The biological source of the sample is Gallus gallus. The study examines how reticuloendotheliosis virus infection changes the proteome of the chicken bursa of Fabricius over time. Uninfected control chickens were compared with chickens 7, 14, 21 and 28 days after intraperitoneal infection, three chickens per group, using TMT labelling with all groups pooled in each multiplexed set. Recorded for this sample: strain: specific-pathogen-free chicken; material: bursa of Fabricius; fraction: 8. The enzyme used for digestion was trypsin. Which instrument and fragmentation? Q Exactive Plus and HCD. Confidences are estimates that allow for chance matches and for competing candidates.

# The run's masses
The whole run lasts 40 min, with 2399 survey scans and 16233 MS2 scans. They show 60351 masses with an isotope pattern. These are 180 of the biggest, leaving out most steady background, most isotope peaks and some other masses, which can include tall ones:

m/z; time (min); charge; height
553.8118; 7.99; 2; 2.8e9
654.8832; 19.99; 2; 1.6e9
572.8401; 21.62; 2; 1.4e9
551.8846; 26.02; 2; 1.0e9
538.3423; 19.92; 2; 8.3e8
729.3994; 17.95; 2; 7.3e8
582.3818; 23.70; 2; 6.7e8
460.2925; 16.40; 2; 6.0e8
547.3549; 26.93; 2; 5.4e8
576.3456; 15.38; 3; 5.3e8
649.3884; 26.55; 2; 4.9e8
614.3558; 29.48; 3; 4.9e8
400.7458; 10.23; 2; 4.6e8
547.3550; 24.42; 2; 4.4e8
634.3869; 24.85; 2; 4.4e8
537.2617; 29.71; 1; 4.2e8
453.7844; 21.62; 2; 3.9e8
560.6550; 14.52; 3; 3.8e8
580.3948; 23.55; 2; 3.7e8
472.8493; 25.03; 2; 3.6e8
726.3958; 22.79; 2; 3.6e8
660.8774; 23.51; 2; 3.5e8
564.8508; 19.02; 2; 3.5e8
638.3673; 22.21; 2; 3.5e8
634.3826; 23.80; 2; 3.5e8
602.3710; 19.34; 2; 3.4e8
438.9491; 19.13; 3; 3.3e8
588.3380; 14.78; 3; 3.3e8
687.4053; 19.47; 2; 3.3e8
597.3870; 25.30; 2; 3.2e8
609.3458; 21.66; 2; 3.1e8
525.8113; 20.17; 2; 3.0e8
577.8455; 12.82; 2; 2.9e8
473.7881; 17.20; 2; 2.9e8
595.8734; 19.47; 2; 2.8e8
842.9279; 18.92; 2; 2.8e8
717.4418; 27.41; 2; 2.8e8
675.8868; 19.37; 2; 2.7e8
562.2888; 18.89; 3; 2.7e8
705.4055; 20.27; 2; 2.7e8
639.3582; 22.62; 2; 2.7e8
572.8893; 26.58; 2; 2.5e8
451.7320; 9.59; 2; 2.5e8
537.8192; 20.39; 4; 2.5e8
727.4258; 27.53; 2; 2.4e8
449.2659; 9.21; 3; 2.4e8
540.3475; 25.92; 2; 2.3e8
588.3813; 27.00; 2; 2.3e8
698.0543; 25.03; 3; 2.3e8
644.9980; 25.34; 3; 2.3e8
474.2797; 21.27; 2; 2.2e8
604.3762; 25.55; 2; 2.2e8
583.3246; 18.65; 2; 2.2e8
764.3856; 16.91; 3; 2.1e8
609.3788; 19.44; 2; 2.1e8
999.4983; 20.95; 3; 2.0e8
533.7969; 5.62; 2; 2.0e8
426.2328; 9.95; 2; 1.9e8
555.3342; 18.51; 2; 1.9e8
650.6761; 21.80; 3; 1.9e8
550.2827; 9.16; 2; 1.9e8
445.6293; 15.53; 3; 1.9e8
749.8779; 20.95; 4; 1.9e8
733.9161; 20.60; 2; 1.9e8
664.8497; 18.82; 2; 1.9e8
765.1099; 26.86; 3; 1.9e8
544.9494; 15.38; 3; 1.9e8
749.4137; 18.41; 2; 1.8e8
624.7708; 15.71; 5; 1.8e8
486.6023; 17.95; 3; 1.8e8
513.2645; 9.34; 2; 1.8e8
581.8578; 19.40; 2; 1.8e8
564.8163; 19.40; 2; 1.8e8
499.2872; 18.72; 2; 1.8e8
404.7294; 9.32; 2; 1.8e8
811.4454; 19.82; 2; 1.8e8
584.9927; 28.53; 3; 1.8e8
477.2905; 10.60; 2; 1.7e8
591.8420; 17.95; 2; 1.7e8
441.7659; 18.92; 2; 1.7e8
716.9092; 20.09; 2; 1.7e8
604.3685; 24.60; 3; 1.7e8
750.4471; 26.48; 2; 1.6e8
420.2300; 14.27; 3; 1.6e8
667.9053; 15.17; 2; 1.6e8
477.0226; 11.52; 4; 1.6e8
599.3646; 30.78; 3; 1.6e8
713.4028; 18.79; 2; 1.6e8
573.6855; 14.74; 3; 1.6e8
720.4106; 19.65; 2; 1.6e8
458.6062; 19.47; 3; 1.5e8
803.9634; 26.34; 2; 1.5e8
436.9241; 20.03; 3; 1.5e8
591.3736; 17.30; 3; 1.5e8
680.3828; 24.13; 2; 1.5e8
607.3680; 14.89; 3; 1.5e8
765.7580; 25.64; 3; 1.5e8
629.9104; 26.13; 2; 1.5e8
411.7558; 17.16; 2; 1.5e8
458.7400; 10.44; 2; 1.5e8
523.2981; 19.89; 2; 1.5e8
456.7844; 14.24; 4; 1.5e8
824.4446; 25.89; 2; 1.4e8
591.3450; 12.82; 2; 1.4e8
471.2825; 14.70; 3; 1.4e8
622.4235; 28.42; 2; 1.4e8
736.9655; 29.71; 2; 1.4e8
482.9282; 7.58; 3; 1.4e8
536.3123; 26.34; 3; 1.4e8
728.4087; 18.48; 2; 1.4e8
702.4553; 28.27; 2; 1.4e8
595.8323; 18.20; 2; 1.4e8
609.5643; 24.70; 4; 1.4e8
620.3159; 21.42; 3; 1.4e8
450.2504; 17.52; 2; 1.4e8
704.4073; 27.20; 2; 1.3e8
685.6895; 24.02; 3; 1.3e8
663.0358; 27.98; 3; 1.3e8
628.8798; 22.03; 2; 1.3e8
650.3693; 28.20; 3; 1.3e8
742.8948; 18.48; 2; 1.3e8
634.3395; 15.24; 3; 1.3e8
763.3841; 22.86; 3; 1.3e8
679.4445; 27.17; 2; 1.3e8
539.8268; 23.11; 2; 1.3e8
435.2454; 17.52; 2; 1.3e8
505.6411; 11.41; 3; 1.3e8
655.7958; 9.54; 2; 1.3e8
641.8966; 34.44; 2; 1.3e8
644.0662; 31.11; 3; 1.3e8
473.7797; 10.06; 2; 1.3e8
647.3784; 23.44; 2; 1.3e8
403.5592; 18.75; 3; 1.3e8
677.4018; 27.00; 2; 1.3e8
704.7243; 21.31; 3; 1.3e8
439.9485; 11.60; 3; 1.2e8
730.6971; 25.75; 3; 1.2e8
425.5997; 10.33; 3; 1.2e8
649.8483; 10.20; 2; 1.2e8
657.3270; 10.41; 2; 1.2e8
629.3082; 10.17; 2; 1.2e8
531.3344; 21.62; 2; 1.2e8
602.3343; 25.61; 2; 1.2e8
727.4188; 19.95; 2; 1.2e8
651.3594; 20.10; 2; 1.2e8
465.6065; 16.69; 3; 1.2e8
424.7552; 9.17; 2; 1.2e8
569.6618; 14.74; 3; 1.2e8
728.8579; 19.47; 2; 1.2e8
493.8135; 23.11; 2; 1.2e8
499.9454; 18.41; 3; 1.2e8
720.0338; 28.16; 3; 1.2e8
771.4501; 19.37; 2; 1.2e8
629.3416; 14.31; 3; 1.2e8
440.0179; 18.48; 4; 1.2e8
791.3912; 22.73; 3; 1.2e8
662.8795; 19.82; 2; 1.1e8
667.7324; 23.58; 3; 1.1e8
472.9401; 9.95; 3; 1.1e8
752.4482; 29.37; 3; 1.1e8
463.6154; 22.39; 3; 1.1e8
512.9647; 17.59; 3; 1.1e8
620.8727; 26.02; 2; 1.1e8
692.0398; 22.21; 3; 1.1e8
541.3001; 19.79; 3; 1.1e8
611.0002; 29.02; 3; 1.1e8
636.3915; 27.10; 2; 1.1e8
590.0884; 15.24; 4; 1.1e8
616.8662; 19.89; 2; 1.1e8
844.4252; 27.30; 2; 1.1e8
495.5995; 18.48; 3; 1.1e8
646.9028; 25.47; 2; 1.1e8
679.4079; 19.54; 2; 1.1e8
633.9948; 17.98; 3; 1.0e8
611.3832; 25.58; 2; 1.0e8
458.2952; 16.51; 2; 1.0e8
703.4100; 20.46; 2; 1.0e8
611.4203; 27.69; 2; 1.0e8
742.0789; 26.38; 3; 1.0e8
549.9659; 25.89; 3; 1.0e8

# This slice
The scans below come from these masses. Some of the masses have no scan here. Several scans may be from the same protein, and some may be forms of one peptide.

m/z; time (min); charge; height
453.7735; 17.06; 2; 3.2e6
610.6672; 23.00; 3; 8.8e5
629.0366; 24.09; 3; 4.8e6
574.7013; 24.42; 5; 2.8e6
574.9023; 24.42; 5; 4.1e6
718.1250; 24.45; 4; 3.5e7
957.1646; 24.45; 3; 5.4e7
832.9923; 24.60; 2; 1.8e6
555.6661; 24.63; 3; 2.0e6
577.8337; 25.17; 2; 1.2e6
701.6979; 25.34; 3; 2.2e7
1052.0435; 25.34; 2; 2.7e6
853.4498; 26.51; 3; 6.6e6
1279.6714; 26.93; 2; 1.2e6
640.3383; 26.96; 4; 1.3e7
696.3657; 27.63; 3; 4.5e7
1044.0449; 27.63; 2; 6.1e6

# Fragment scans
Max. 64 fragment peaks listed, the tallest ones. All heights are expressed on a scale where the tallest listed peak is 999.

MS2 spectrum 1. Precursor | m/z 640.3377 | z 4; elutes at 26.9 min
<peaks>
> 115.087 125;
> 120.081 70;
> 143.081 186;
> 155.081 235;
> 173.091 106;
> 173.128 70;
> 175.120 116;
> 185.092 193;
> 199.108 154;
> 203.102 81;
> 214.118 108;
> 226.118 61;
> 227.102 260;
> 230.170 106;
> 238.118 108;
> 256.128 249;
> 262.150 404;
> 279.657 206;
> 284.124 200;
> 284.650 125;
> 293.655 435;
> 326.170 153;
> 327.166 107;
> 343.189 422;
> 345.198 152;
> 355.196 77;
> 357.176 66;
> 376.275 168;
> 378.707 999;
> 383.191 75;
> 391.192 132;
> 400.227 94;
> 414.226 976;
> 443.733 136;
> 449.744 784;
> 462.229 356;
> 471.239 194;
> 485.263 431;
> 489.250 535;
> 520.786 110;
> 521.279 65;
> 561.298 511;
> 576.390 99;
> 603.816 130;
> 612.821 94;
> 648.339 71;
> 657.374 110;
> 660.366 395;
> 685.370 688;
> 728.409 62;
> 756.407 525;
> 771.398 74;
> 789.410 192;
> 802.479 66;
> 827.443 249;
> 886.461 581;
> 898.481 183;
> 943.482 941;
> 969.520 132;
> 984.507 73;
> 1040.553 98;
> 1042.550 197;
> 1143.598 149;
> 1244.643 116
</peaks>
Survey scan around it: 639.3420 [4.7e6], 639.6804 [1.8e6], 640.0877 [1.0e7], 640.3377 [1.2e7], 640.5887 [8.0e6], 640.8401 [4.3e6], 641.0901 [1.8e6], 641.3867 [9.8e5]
Peaks accounted for:
175.120  y1
262.150  y2
391.192  y3
462.229  y4
561.298  y5
660.366  y6
789.410  y7
886.461  y8
443.733  y8(2+)
943.482  y9
1042.550  y10
1143.598  y11
1244.643  y12
345.198  b1
489.250  b3
685.370  b5
756.407  b6
827.443  b7
898.481  b8
969.520  b9
1040.553  b10
771.398  y7-H2O
471.239  b3-H2O
657.374  a5
728.409  a6
115.087  int(AA-CO)
143.081  int(AA)
155.081  int(GP)
173.091  int(AT)
185.092  int(SP)
199.108  int(PE-CO)
203.102  int(TT)
214.118  int(AAA)
227.102  int(PE)
284.124  int(GPE)
326.170  int(PEV)
355.196  int(SPVA)
383.191  int(VGPE)
230.170  whole tag
Peptide: [+229.1629]-N[+0.9840]GSPVAAAAATTATTVGPEVVAESR as its M+1 isotope, strong
Protein: Ig-like domain-containing protein (A0A8V0XEJ0)

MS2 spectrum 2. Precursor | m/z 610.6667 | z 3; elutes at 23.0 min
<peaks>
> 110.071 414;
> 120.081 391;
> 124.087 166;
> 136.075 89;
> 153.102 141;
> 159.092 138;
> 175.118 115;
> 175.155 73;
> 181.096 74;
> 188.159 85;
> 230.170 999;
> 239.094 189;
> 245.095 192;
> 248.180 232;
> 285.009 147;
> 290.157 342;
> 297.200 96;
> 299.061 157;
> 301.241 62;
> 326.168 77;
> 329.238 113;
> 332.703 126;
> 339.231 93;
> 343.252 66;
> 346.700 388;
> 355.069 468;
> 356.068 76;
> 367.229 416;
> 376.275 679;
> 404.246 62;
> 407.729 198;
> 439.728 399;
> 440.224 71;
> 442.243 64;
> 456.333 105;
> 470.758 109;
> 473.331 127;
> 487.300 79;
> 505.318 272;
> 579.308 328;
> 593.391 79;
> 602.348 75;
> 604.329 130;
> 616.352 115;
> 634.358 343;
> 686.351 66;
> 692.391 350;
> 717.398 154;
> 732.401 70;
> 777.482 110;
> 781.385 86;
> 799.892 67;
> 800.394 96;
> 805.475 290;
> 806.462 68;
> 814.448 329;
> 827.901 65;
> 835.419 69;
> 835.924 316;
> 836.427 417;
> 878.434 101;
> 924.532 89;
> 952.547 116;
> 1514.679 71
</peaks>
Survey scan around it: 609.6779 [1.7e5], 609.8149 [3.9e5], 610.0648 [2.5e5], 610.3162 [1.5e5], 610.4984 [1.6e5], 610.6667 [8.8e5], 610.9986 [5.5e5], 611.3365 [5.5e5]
Peaks accounted for:
376.275  y1
505.318  y2
634.358  y3
781.385  y4
439.728  y5(2+)
367.229  b1
579.308  b3
290.157  b3(2+)
692.391  b4
346.700  b4(2+)
805.475  b5
952.547  b6
487.300  y2-H2O
616.352  y3-H2O
717.398  y4-CH4SO
814.448  y5-CH4SO
407.729  y5-CH4SO(2+)
339.231  a1
777.482  a5
245.095  int(PM[+15.9949])
326.168  int(PDL)
110.071  imm. H
120.081  imm. F
230.170  whole tag
Peptide: [+229.1629]-HPDLLFPM[+15.9949]EEK[+229.1629], very strong
Protein: Ig-like domain-containing protein (A0A8V0XEJ0)

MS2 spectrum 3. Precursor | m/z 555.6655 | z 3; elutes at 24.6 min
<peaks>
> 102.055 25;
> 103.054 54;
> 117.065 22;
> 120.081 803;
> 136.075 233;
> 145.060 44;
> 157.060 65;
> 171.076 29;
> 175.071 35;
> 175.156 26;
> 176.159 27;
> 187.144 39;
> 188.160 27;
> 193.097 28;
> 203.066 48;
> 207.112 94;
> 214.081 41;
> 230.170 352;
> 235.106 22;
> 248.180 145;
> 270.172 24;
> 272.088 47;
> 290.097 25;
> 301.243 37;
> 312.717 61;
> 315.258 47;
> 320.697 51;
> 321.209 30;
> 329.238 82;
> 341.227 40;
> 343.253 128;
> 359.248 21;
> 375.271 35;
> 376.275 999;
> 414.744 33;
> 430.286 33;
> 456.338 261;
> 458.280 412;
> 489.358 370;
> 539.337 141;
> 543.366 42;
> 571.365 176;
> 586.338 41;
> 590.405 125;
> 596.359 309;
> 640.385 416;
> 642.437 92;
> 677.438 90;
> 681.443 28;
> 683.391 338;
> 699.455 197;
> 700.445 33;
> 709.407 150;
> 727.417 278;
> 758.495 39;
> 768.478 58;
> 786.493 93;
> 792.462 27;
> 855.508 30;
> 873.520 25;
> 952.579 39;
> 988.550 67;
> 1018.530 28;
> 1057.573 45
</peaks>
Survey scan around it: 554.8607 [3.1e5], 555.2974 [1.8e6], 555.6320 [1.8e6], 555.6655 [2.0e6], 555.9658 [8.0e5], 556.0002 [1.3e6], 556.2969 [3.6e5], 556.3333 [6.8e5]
Peaks accounted for:
376.275  y1
489.358  y2
590.405  y3
677.438  y4
792.462  y5
343.253  b1
456.338  b2
642.437  b4
699.455  b5
786.493  b6
873.520  b7
988.550  b8
359.248  y1-NH3
681.443  b5-H2O
768.478  b6-H2O
855.508  b7-H2O
1057.573  b9-H2O
315.258  a1
758.495  a6
272.088  int(SSD-H2O)
290.097  int(SSD)
230.170  whole tag
Peptide: [+229.1629]-LLVSGSSDSTLK[+229.1629], very strong
Protein: Notchless protein homolog 1 (NLE1, A0A8V1AF68)

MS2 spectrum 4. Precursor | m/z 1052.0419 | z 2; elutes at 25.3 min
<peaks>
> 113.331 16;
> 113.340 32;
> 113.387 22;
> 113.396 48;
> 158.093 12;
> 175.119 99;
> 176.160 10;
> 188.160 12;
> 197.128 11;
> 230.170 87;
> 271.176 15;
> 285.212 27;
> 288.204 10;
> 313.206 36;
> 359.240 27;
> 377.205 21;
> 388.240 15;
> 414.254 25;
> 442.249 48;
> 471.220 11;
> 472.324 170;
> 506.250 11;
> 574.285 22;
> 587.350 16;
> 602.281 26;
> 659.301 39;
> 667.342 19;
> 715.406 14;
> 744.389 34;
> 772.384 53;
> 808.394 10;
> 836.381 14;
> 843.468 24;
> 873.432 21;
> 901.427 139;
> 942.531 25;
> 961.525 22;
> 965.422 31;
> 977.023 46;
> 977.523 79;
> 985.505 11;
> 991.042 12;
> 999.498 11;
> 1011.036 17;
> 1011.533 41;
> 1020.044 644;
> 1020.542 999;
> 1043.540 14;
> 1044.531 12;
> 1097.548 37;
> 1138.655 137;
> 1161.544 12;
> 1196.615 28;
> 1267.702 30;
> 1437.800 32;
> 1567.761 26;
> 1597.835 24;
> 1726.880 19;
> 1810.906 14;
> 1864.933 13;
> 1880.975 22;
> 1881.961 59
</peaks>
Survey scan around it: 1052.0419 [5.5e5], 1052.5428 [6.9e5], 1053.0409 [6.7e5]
Peaks accounted for:
175.119  y1
288.204  y2
359.240  y3
472.324  y4
587.350  y5
715.406  y6
843.468  y7
942.531  y8
1138.655  y10
1267.702  y11
1437.800  y13
1597.835  y14
1726.880  y15
377.205  b1
506.250  b2
836.381  b5
965.422  b6
1161.544  b8
158.093  y1-NH3
271.176  y2-NH3
442.249  b2-CH4SO
602.281  b3-CH4SO
659.301  b4-CH4SO
772.384  b5-CH4SO
901.427  b6-CH4SO
1097.548  b8-CH4SO
1196.615  b9-CH4SO
1567.761  b12-CH4SO
808.394  a5
1020.044  precursor-CH4SO(2+)
1043.540  precursor-NH3(2+)
471.220  int(VQQD)
667.342  int(PVVQQD)
230.170  whole tag
1020.542  precursor-CH4SO(2+) M+1
Peptide: [+229.1629]-M[+15.9949]EC[+57.0215]GLEPVVQQDIAIR, very strong
Protein: Ig-like domain-containing protein (A0A8V0XEJ0)

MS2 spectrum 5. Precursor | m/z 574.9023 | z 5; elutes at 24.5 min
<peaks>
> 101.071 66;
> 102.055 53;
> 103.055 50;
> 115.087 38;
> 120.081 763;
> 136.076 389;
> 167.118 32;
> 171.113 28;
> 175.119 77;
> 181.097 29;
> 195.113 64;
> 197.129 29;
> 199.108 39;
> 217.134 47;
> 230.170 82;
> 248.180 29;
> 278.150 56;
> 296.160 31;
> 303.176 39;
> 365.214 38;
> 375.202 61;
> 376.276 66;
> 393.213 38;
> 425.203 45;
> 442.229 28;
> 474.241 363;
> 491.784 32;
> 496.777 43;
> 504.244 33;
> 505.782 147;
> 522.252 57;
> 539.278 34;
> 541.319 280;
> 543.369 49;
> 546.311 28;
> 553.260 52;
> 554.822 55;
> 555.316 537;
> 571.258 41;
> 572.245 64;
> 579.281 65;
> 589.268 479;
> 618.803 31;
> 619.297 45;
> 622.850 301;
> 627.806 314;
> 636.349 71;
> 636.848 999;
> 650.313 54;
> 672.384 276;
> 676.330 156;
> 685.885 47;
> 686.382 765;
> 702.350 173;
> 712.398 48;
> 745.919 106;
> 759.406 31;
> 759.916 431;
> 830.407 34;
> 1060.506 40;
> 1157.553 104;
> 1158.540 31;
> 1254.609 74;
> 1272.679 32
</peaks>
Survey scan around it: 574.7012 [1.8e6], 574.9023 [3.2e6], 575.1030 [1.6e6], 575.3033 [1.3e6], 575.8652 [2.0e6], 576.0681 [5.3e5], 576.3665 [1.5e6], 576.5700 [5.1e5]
Peaks accounted for:
175.119  y1
303.176  y2
474.241  y4
589.268  y5
702.350  y6
830.407  y7
1060.506  y9
1157.553  y10
579.281  y10(2+)
1254.609  y11
627.806  y11(2+)
676.330  y12(2+)
365.214  b5(2+)
505.782  b8(2+)
555.316  b9(2+)
1272.679  b10
636.848  b10(2+)
686.382  b11(2+)
759.916  b12(2+)
572.245  y5-NH3
618.803  y11-H2O(2+)
619.297  y11-NH3(2+)
712.398  b5-NH3
496.777  b8-H2O(2+)
546.311  b9-H2O(2+)
167.118  int(PP-CO)
171.113  int(PT-CO)
181.097  int(PT-H2O)
195.113  int(PP)
199.108  int(PT)
278.150  int(PPT-H2O)
296.160  int(PPT)
393.213  int(PPPT)
425.203  int(PPTE)
522.252  int(PPPTE)
553.260  int(PPTEQ)
650.313  int(PPPTEQ)
101.071  imm. Q
102.055  imm. E
120.081  imm. F
136.076  imm. Y
230.170  whole tag
Peptide: [+229.1629]-ASNARPPSVYVFPPPTEQLN[+0.9840]GNQR as its M+1 isotope, strong
Protein: Ig-like domain-containing protein (A0A8V0XEJ0)

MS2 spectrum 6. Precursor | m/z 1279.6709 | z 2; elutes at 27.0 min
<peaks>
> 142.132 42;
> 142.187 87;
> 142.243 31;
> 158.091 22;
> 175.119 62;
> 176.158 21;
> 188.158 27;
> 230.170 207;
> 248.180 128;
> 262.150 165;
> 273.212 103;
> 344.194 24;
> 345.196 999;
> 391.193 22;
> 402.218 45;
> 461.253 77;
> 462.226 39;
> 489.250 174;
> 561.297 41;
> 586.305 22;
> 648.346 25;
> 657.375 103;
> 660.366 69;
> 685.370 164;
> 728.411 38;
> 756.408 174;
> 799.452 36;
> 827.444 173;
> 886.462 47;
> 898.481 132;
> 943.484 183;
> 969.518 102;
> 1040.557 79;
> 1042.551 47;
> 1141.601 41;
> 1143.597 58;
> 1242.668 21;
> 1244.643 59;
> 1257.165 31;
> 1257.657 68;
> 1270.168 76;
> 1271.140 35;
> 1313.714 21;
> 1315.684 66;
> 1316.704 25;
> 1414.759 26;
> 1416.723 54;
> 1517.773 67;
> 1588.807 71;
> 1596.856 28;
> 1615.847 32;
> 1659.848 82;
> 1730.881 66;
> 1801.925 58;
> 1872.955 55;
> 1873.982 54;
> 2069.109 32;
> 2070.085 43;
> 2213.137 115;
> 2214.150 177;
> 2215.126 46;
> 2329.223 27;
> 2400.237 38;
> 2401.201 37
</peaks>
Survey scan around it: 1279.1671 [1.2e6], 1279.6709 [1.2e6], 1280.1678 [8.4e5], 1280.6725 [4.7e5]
Peaks accounted for:
175.119  y1
262.150  y2
391.193  y3
462.226  y4
561.297  y5
660.366  y6
886.462  y8
943.484  y9
1042.551  y10
1143.597  y11
1244.643  y12
1315.684  y13
1416.723  y14
1517.773  y15
1588.807  y16
1659.848  y17
1730.881  y18
1801.925  y19
1872.955  y20
2213.137  y24
345.196  b1
402.218  b2
489.250  b3
586.305  b4
685.370  b5
756.408  b6
827.444  b7
898.481  b8
969.518  b9
1040.557  b10
1141.601  b11
158.091  y1-NH3
461.253  a3
657.375  a5
728.411  a6
799.452  a7
1270.168  precursor-H2O(2+)
230.170  whole tag
2214.150  y24 M+1
Peptide: [+229.1629]-N[+0.9840]GSPVAAAAATTATTVGPEVVAESR as its M+1 isotope, strong
Protein: Ig-like domain-containing protein (A0A8V0XEJ0)

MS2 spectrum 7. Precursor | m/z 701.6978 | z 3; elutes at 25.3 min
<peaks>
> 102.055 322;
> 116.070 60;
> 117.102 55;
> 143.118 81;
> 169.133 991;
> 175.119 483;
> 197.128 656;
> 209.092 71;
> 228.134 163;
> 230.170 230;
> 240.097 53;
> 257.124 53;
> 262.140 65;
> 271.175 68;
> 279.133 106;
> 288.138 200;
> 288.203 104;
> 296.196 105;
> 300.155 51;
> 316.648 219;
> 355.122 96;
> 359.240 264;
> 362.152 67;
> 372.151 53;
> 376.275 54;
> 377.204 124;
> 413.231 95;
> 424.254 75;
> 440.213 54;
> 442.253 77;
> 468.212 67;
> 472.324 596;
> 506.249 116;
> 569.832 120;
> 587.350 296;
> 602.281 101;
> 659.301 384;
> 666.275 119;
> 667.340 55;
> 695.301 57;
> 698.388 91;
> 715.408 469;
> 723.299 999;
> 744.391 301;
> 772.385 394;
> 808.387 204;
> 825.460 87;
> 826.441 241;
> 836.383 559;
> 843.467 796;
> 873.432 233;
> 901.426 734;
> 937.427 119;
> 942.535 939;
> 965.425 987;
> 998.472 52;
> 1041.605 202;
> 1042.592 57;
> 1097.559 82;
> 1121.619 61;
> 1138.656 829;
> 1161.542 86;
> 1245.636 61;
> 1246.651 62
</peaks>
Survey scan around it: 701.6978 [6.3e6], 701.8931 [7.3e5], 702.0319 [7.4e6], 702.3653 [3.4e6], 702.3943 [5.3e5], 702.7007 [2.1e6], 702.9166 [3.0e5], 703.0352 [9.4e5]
The same neutral mass as scan 4, at another charge and at about the same time. Recurring here: that scan's y2, y3, y4, y5, y6, y7, y8 and y10.
Peaks accounted for:
175.119  y1
288.203  y2
359.240  y3
472.324  y4
587.350  y5
715.408  y6
843.467  y7
942.535  y8
1041.605  y9
1138.656  y10
569.832  y10(2+)
377.204  b1
506.249  b2
666.275  b3
723.299  b4
836.383  b5
965.425  b6
1161.542  b8
271.175  y2-NH3
698.388  y6-NH3
825.460  y7-H2O
826.441  y7-NH3
413.231  y7-H2O(2+)
1121.619  y10-NH3
602.281  b3-CH4SO
659.301  b4-CH4SO
772.385  b5-CH4SO
901.426  b6-CH4SO
695.301  a4
808.387  a5
937.427  a6
169.133  int(PV-CO)
197.128  int(PV)
228.134  int(VQ)
257.124  int(QQ)
296.196  int(PVV)
300.155  int(GLE)
372.151  int(QQD)
424.254  int(PVVQ)
667.340  int(PVVQQD)
102.055  imm. E
230.170  whole tag
Peptide: [+229.1629]-M[+15.9949]EC[+57.0215]GLEPVVQQDIAIR, very strong
Protein: Ig-like domain-containing protein (A0A8V0XEJ0)

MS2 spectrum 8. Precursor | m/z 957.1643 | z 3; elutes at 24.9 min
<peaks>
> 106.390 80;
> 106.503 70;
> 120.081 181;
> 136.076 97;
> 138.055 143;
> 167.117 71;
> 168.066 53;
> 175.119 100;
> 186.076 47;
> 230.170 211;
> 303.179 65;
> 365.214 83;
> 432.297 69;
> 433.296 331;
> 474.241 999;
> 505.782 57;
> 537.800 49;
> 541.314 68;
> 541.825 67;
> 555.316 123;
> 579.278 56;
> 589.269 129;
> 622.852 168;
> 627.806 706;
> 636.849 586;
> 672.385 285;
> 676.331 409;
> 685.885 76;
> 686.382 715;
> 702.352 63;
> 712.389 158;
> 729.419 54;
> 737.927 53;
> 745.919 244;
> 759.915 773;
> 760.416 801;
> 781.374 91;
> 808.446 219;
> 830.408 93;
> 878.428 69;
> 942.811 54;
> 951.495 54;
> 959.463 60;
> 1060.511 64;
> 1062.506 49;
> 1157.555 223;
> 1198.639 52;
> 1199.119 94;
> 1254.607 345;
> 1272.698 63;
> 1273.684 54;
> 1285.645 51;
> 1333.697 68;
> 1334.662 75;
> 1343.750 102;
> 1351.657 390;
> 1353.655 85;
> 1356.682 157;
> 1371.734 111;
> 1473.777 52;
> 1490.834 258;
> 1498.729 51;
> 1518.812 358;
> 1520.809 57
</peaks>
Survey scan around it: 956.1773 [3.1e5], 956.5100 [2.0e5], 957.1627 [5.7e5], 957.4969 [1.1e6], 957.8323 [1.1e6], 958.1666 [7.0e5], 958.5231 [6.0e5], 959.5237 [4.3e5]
Peaks accounted for:
175.119  y1
303.179  y2
474.241  y4
589.269  y5
702.352  y6
830.408  y7
959.463  y8
1060.511  y9
1157.555  y10
579.278  y10(2+)
1254.607  y11
627.806  y11(2+)
1351.657  y12
676.331  y12(2+)
1498.729  y13
729.419  b5
365.214  b5(2+)
505.782  b8(2+)
555.316  b9(2+)
1272.698  b10
636.849  b10(2+)
686.382  b11(2+)
1518.812  b12
759.915  b12(2+)
808.446  b13(2+)
712.389  b5-NH3
1490.834  a12
951.495  precursor-NH3(3+)
120.081  imm. F
136.076  imm. Y
230.170  whole tag
760.416  b12(2+) M+1
Peptide: [+229.1629]-ASNARPPSVYVFPPPTEQLN[+0.9840]GNQR, very strong
Protein: Ig-like domain-containing protein (A0A8V0XEJ0)

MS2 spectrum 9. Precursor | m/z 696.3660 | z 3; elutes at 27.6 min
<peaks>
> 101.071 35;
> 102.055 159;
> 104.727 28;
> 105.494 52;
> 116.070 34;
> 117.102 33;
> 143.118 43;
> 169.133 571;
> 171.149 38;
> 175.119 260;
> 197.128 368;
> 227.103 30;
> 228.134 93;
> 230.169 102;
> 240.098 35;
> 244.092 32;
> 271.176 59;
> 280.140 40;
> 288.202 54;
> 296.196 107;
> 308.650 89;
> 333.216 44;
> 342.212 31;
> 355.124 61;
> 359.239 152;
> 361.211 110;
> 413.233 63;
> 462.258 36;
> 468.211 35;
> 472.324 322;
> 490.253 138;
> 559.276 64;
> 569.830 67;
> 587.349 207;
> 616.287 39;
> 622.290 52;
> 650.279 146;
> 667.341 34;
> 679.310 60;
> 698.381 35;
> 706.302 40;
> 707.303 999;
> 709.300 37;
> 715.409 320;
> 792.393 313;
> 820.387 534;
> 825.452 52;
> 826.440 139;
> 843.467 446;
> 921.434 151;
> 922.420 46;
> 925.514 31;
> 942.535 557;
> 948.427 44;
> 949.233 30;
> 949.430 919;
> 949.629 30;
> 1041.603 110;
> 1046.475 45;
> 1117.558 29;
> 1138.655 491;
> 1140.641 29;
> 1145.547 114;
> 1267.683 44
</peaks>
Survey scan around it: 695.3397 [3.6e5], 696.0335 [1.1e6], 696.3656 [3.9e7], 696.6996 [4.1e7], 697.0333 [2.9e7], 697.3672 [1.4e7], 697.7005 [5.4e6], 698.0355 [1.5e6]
Relative to scan 4, this peptide measures about 15.99 Da lighter. Recurring here: that scan's y2, y3, y4, y5, y6, y7, y8 and y10. Moved by the same mass: scan 4's b1 to 361.211, b2 to 490.253, b5 to 820.387, b6 to 949.430, b8 to 1145.547.
Peaks accounted for:
175.119  y1
288.202  y2
359.239  y3
472.324  y4
587.349  y5
715.409  y6
843.467  y7
942.535  y8
1041.603  y9
1138.655  y10
569.830  y10(2+)
361.211  b1
490.253  b2
650.279  b3
707.303  b4
820.387  b5
949.430  b6
1046.475  b7
1145.547  b8
271.176  y2-NH3
342.212  y3-NH3
698.381  y6-NH3
825.452  y7-H2O
826.440  y7-NH3
413.233  y7-H2O(2+)
925.514  y8-NH3
333.216  a1
462.258  a2
622.290  a3
679.310  a4
792.393  a5
921.434  a6
1117.558  a8
169.133  int(PV-CO)
197.128  int(PV)
227.103  int(EP)
228.134  int(VQ)
244.092  int(QD)
296.196  int(PVV)
667.341  int(PVVQQD)
101.071  imm. Q
102.055  imm. E
230.169  whole tag
Peptide: [+229.1629]-MEC[+57.0215]GLEPVVQQDIAIR, very strong
Protein: Ig-like domain-containing protein (A0A8V0XEJ0)

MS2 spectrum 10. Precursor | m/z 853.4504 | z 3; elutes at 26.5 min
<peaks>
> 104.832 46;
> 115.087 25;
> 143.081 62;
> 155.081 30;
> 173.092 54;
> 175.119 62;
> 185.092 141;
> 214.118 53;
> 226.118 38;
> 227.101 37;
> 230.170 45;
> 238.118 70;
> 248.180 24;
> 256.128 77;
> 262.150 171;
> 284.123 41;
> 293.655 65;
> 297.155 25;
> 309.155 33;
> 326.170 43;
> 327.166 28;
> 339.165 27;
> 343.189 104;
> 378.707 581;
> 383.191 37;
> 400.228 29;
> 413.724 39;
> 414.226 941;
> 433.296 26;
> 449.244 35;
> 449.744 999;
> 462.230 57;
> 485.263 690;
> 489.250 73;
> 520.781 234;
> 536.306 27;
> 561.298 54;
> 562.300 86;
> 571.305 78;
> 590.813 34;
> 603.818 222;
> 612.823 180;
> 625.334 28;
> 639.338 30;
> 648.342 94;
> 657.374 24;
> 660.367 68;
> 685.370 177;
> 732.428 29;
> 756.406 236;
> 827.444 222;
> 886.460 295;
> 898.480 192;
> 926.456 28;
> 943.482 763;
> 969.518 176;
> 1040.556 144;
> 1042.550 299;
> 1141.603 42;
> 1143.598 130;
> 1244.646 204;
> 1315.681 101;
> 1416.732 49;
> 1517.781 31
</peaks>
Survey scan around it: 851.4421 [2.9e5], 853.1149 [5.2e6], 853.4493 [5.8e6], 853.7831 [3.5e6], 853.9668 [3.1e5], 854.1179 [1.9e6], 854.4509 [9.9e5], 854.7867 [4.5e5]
Peaks accounted for:
175.119  y1
262.150  y2
462.230  y4
561.298  y5
660.367  y6
886.460  y8
943.482  y9
1042.550  y10
1143.598  y11
1244.646  y12
1315.681  y13
1416.732  y14
1517.781  y15
489.250  b3
685.370  b5
756.406  b6
827.444  b7
898.480  b8
969.518  b9
1040.556  b10
1141.603  b11
926.456  y9-NH3
657.374  a5
214.118  int(AAA)
284.123  int(GPE)
326.170  int(PEV)
383.191  int(VGPE)
230.170  whole tag
562.300  y5 M+1
Peptide: [+229.1629]-N[+0.9840]GSPVAAAAATTATTVGPEVVAESR as its M+1 isotope, strong
Protein: Ig-like domain-containing protein (A0A8V0XEJ0)

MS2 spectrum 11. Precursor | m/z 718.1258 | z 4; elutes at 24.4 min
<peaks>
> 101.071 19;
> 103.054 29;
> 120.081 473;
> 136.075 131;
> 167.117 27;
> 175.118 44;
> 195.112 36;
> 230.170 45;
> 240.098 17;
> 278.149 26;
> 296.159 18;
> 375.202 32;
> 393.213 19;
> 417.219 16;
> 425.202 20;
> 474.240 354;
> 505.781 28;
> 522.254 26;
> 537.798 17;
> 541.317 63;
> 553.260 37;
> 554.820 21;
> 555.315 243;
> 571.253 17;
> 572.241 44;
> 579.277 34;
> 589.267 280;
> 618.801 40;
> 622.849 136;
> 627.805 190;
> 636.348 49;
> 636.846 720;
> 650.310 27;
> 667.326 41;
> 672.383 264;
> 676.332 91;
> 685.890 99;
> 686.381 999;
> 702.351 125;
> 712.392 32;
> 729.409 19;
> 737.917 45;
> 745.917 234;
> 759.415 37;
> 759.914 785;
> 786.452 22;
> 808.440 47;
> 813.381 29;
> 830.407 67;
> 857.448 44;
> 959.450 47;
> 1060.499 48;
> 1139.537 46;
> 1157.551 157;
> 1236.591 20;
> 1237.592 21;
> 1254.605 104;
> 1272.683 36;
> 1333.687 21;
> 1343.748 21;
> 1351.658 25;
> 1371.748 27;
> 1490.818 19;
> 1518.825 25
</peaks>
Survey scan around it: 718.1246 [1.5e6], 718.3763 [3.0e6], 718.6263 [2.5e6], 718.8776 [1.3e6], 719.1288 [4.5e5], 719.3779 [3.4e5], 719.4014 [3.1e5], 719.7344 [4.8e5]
The same neutral mass as scan 8, in a different charge state. Recurring here: scan 8's y8, y9, y10, y10(2+), y11, y11(2+), y12 and y12(2+).
Peaks accounted for:
175.118  y1
417.219  y3
474.240  y4
589.267  y5
702.351  y6
830.407  y7
959.450  y8
1060.499  y9
1157.551  y10
579.277  y10(2+)
1254.605  y11
627.805  y11(2+)
1351.658  y12
676.332  y12(2+)
505.781  b8(2+)
555.315  b9(2+)
1272.683  b10
636.846  b10(2+)
1371.748  b11
686.381  b11(2+)
1518.825  b12
759.914  b12(2+)
808.440  b13(2+)
572.241  y5-NH3
813.381  y7-NH3
1139.537  y10-H2O
1236.591  y11-H2O
618.801  y11-H2O(2+)
667.326  y12-H2O(2+)
712.392  b5-NH3
1490.818  a12
167.117  int(PP-CO)
195.112  int(PP)
278.149  int(PPT-H2O)
296.159  int(PPT)
393.213  int(PPPT)
425.202  int(PPTE)
522.254  int(PPPTE)
553.260  int(PPTEQ)
650.310  int(PPPTEQ)
101.071  imm. Q
120.081  imm. F
136.075  imm. Y
230.170  whole tag
1237.592  y11-H2O M+1
Peptide: [+229.1629]-ASNARPPSVYVFPPPTEQLN[+0.9840]GNQR, very strong
Protein: Ig-like domain-containing protein (A0A8V0XEJ0)

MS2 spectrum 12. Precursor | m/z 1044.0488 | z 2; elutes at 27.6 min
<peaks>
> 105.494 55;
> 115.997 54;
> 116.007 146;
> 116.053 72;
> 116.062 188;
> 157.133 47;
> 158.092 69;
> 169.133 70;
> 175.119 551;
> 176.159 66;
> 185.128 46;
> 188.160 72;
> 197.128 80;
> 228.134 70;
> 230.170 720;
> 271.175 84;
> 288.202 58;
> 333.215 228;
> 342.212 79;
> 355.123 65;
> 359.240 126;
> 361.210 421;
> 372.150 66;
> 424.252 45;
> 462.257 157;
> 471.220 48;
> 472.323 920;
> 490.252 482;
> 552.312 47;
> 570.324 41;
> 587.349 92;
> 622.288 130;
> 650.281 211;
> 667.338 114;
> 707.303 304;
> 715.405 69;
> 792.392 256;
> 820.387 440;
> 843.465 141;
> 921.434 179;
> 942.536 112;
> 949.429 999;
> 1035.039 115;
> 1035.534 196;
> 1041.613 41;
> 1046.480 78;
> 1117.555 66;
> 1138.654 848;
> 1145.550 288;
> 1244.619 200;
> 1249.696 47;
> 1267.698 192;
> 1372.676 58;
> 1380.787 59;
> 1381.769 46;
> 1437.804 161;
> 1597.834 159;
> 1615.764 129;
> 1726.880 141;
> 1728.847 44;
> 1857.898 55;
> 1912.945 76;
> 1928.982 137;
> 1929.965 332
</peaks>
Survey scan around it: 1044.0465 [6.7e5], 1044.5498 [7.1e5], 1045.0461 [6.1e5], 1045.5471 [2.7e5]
The same neutral mass as scan 9, in a different charge state and at about the same time. The peaks in common include scan 9's y2, y3, y4, y5, y6, y7, y8 and y10.
Peaks accounted for:
175.119  y1
288.202  y2
359.240  y3
472.323  y4
587.349  y5
715.405  y6
843.465  y7
942.536  y8
1138.654  y10
1267.698  y11
1380.787  y12
1437.804  y13
1597.834  y14
1726.880  y15
361.210  b1
490.252  b2
650.281  b3
707.303  b4
820.387  b5
949.429  b6
1046.480  b7
1145.550  b8
1244.619  b9
1372.676  b10
1615.764  b12
1728.847  b13
158.092  y1-NH3
271.175  y2-NH3
342.212  y3-NH3
570.324  y5-NH3
1249.696  y11-H2O
333.215  a1
462.257  a2
622.288  a3
792.392  a5
921.434  a6
1117.555  a8
1035.039  precursor-H2O(2+)
1035.534  precursor-NH3(2+)
157.133  int(IA-CO)
169.133  int(PV-CO)
185.128  int(IA)
197.128  int(PV)
228.134  int(VQ)
372.150  int(QQD)
424.252  int(PVVQ)
471.220  int(VQQD)
552.312  int(PVVQQ)
667.338  int(PVVQQD)
230.170  whole tag
Peptide: [+229.1629]-MEC[+57.0215]GLEPVVQQDIAIR, very strong
Protein: Ig-like domain-containing protein (A0A8V0XEJ0)

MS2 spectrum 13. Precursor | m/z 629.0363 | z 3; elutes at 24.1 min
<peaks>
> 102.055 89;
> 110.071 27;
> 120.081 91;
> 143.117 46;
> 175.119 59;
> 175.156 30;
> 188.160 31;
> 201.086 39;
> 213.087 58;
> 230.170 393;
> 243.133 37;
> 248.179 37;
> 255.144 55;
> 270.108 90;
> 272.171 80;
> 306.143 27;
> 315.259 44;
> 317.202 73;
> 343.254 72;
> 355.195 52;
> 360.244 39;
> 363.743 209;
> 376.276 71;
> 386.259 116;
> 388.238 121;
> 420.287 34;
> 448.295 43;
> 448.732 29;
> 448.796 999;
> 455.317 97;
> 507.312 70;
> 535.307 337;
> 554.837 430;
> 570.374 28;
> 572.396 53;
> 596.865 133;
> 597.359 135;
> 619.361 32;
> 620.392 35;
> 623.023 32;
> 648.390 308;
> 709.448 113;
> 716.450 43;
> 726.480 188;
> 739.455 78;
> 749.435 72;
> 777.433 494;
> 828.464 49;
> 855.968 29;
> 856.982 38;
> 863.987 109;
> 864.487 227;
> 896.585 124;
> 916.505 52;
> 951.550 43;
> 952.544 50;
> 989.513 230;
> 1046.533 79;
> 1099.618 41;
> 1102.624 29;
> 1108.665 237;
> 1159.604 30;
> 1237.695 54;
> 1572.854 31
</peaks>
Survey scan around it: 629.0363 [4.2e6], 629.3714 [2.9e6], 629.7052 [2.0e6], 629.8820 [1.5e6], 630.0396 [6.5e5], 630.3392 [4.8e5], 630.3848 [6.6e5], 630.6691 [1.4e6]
Peaks accounted for:
175.119  y1
272.171  y2
726.480  y4
363.743  y4(2+)
420.287  y5(2+)
896.585  y6
448.796  y6(2+)
1108.665  y8
554.837  y8(2+)
619.361  y9(2+)
749.435  y11(2+)
317.202  b1
388.238  b2
535.307  b3
648.390  b4
777.433  b5
989.513  b7
1046.533  b8
255.144  y2-NH3
709.448  y4-NH3
360.244  a2
507.312  a3
620.392  a4
213.087  int(PD)
243.133  int(LE)
270.108  int(PDG)
455.317  int(PK[+229.1629])
102.055  imm. E
120.081  imm. F
230.170  whole tag
Peptide: [+229.1629]-SAFLEPDGLPK[+229.1629]PR, very strong
Protein: Germinal-center associated nuclear protein (MCM3AP, A0A8V0YEE2)

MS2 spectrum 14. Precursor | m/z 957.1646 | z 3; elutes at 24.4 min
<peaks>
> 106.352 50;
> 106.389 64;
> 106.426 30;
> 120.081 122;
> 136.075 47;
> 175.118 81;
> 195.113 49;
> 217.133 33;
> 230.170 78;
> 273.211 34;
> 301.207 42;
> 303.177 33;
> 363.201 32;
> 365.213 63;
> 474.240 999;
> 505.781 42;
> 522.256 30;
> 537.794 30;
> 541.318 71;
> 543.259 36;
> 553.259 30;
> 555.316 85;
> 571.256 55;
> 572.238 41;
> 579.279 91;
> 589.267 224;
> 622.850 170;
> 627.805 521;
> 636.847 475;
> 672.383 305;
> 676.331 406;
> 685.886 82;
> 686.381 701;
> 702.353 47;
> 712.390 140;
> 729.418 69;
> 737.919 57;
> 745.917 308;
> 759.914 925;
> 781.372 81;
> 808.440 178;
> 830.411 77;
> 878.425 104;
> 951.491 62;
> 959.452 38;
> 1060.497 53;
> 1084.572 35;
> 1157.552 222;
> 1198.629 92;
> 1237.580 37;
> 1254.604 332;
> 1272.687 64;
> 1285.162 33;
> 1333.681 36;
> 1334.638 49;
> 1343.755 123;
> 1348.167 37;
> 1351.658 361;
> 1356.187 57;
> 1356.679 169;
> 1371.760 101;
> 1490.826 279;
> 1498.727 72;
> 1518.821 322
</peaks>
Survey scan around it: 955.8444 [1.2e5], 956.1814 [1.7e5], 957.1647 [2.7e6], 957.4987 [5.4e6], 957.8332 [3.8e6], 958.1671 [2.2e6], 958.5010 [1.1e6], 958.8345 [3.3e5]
The same precursor as scan 8. Recurring here: scan 8's y9, y10, y10(2+), y11, y11(2+), y12, y12(2+) and y13.
Peaks accounted for:
175.118  y1
303.177  y2
474.240  y4
589.267  y5
702.353  y6
830.411  y7
959.452  y8
1060.497  y9
1157.552  y10
579.279  y10(2+)
1254.604  y11
627.805  y11(2+)
1351.658  y12
676.331  y12(2+)
1498.727  y13
301.207  b1
729.418  b5
365.213  b5(2+)
505.781  b8(2+)
555.316  b9(2+)
1272.687  b10
636.847  b10(2+)
1371.760  b11
686.381  b11(2+)
1518.821  b12
759.914  b12(2+)
808.440  b13(2+)
1084.572  b18(2+)
1198.629  b20(2+)
572.238  y5-NH3
1237.580  y11-NH3
1334.638  y12-NH3
712.390  b5-NH3
273.211  a1
1343.755  a11
1490.826  a12
951.491  precursor-NH3(3+)
195.113  int(PP)
522.256  int(PPPTE)
553.259  int(PPTEQ)
120.081  imm. F
136.075  imm. Y
230.170  whole tag
Peptide: [+229.1629]-ASNARPPSVYVFPPPTEQLN[+0.9840]GNQR, very strong
Protein: Ig-like domain-containing protein (A0A8V0XEJ0)

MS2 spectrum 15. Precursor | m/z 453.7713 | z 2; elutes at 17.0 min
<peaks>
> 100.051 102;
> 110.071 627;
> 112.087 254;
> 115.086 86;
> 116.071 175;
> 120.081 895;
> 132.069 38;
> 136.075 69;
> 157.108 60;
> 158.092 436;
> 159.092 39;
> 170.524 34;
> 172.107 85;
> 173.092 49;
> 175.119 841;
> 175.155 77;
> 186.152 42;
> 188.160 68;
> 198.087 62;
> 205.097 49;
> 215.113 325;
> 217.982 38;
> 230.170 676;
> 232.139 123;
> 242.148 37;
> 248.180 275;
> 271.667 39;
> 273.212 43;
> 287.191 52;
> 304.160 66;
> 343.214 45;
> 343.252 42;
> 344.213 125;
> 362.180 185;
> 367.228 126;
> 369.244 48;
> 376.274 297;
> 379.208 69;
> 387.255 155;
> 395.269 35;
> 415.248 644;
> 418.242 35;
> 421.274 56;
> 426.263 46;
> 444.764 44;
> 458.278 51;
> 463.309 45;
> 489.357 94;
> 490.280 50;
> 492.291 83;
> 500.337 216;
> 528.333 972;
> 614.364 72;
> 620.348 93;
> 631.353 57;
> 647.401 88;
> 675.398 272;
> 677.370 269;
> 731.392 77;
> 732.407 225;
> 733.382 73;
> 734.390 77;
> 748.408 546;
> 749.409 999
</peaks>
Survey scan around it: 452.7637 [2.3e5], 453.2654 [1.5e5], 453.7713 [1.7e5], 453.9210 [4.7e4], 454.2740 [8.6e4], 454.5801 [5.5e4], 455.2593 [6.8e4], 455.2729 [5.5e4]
Peaks accounted for:
175.119  y1
232.139  y2
379.208  y3
492.291  y4
620.348  y6
287.191  b1
344.213  b2
415.248  b3
528.333  b4
675.398  b5
157.108  y1-H2O
158.092  y1-NH3
215.113  y2-NH3
362.180  y3-NH3
387.255  a3
500.337  a4
647.401  a5
444.764  precursor-H2O(2+)
205.097  int(FG)
242.148  int(GAL)
112.087  imm. R-NH3
120.081  imm. F
230.170  whole tag
Peptide: [+229.1629]-GGALFGR, strong
Protein: Germinal-center associated nuclear protein (MCM3AP, A0A8V0YEE2)

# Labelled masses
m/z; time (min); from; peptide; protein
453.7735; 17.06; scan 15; [+229.1629]-GGALFGR; MCM3AP
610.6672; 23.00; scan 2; [+229.1629]-HPDLLFPM[+15.9949]EEK[+229.1629]; Ig-like domain-containing protein (A0A8V0XEJ0)
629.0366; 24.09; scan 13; [+229.1629]-SAFLEPDGLPK[+229.1629]PR; MCM3AP
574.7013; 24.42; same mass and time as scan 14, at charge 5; [+229.1629]-ASNARPPSVYVFPPPTEQLN[+0.9840]GNQR; Ig-like domain-containing protein (A0A8V0XEJ0)
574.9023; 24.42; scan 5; [+229.1629]-ASNARPPSVYVFPPPTEQLN[+0.9840]GNQR as its M+1 isotope; Ig-like domain-containing protein (A0A8V0XEJ0)
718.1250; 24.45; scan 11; [+229.1629]-ASNARPPSVYVFPPPTEQLN[+0.9840]GNQR; Ig-like domain-containing protein (A0A8V0XEJ0)
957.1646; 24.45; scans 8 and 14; [+229.1629]-ASNARPPSVYVFPPPTEQLN[+0.9840]GNQR; Ig-like domain-containing protein (A0A8V0XEJ0)
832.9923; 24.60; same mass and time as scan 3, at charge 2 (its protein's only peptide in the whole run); [+229.1629]-LLVSGSSDSTLK[+229.1629]; NLE1 (rests on one peptide)
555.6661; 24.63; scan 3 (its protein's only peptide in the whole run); [+229.1629]-LLVSGSSDSTLK[+229.1629]; NLE1 (rests on one peptide)
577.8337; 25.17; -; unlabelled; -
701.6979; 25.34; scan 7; [+229.1629]-M[+15.9949]EC[+57.0215]GLEPVVQQDIAIR; Ig-like domain-containing protein (A0A8V0XEJ0)
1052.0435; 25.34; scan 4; [+229.1629]-M[+15.9949]EC[+57.0215]GLEPVVQQDIAIR; Ig-like domain-containing protein (A0A8V0XEJ0)
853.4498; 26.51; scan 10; [+229.1629]-N[+0.9840]GSPVAAAAATTATTVGPEVVAESR as its M+1 isotope; Ig-like domain-containing protein (A0A8V0XEJ0)
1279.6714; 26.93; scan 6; [+229.1629]-N[+0.9840]GSPVAAAAATTATTVGPEVVAESR as its M+1 isotope; Ig-like domain-containing protein (A0A8V0XEJ0)
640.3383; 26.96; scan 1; [+229.1629]-N[+0.9840]GSPVAAAAATTATTVGPEVVAESR as its M+1 isotope; Ig-like domain-containing protein (A0A8V0XEJ0)
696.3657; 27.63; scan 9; [+229.1629]-MEC[+57.0215]GLEPVVQQDIAIR; Ig-like domain-containing protein (A0A8V0XEJ0)
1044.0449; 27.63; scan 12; [+229.1629]-MEC[+57.0215]GLEPVVQQDIAIR; Ig-like domain-containing protein (A0A8V0XEJ0)

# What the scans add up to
- Scans 1, 2, 4, 5, 6, 7, 8, 9, 10, 11, 12 and 14: 4 peptides of Ig-like domain-containing protein (A0A8V0XEJ0). These scans cover residues 218-242, 271-286, 368-378 and 384-407 of its 569 residues.
- Scans 13 and 15: 2 peptides of Germinal-center associated nuclear protein (MCM3AP, A0A8V0YEE2). These scans cover residues 177-183 and 758-770 of its 1792 residues.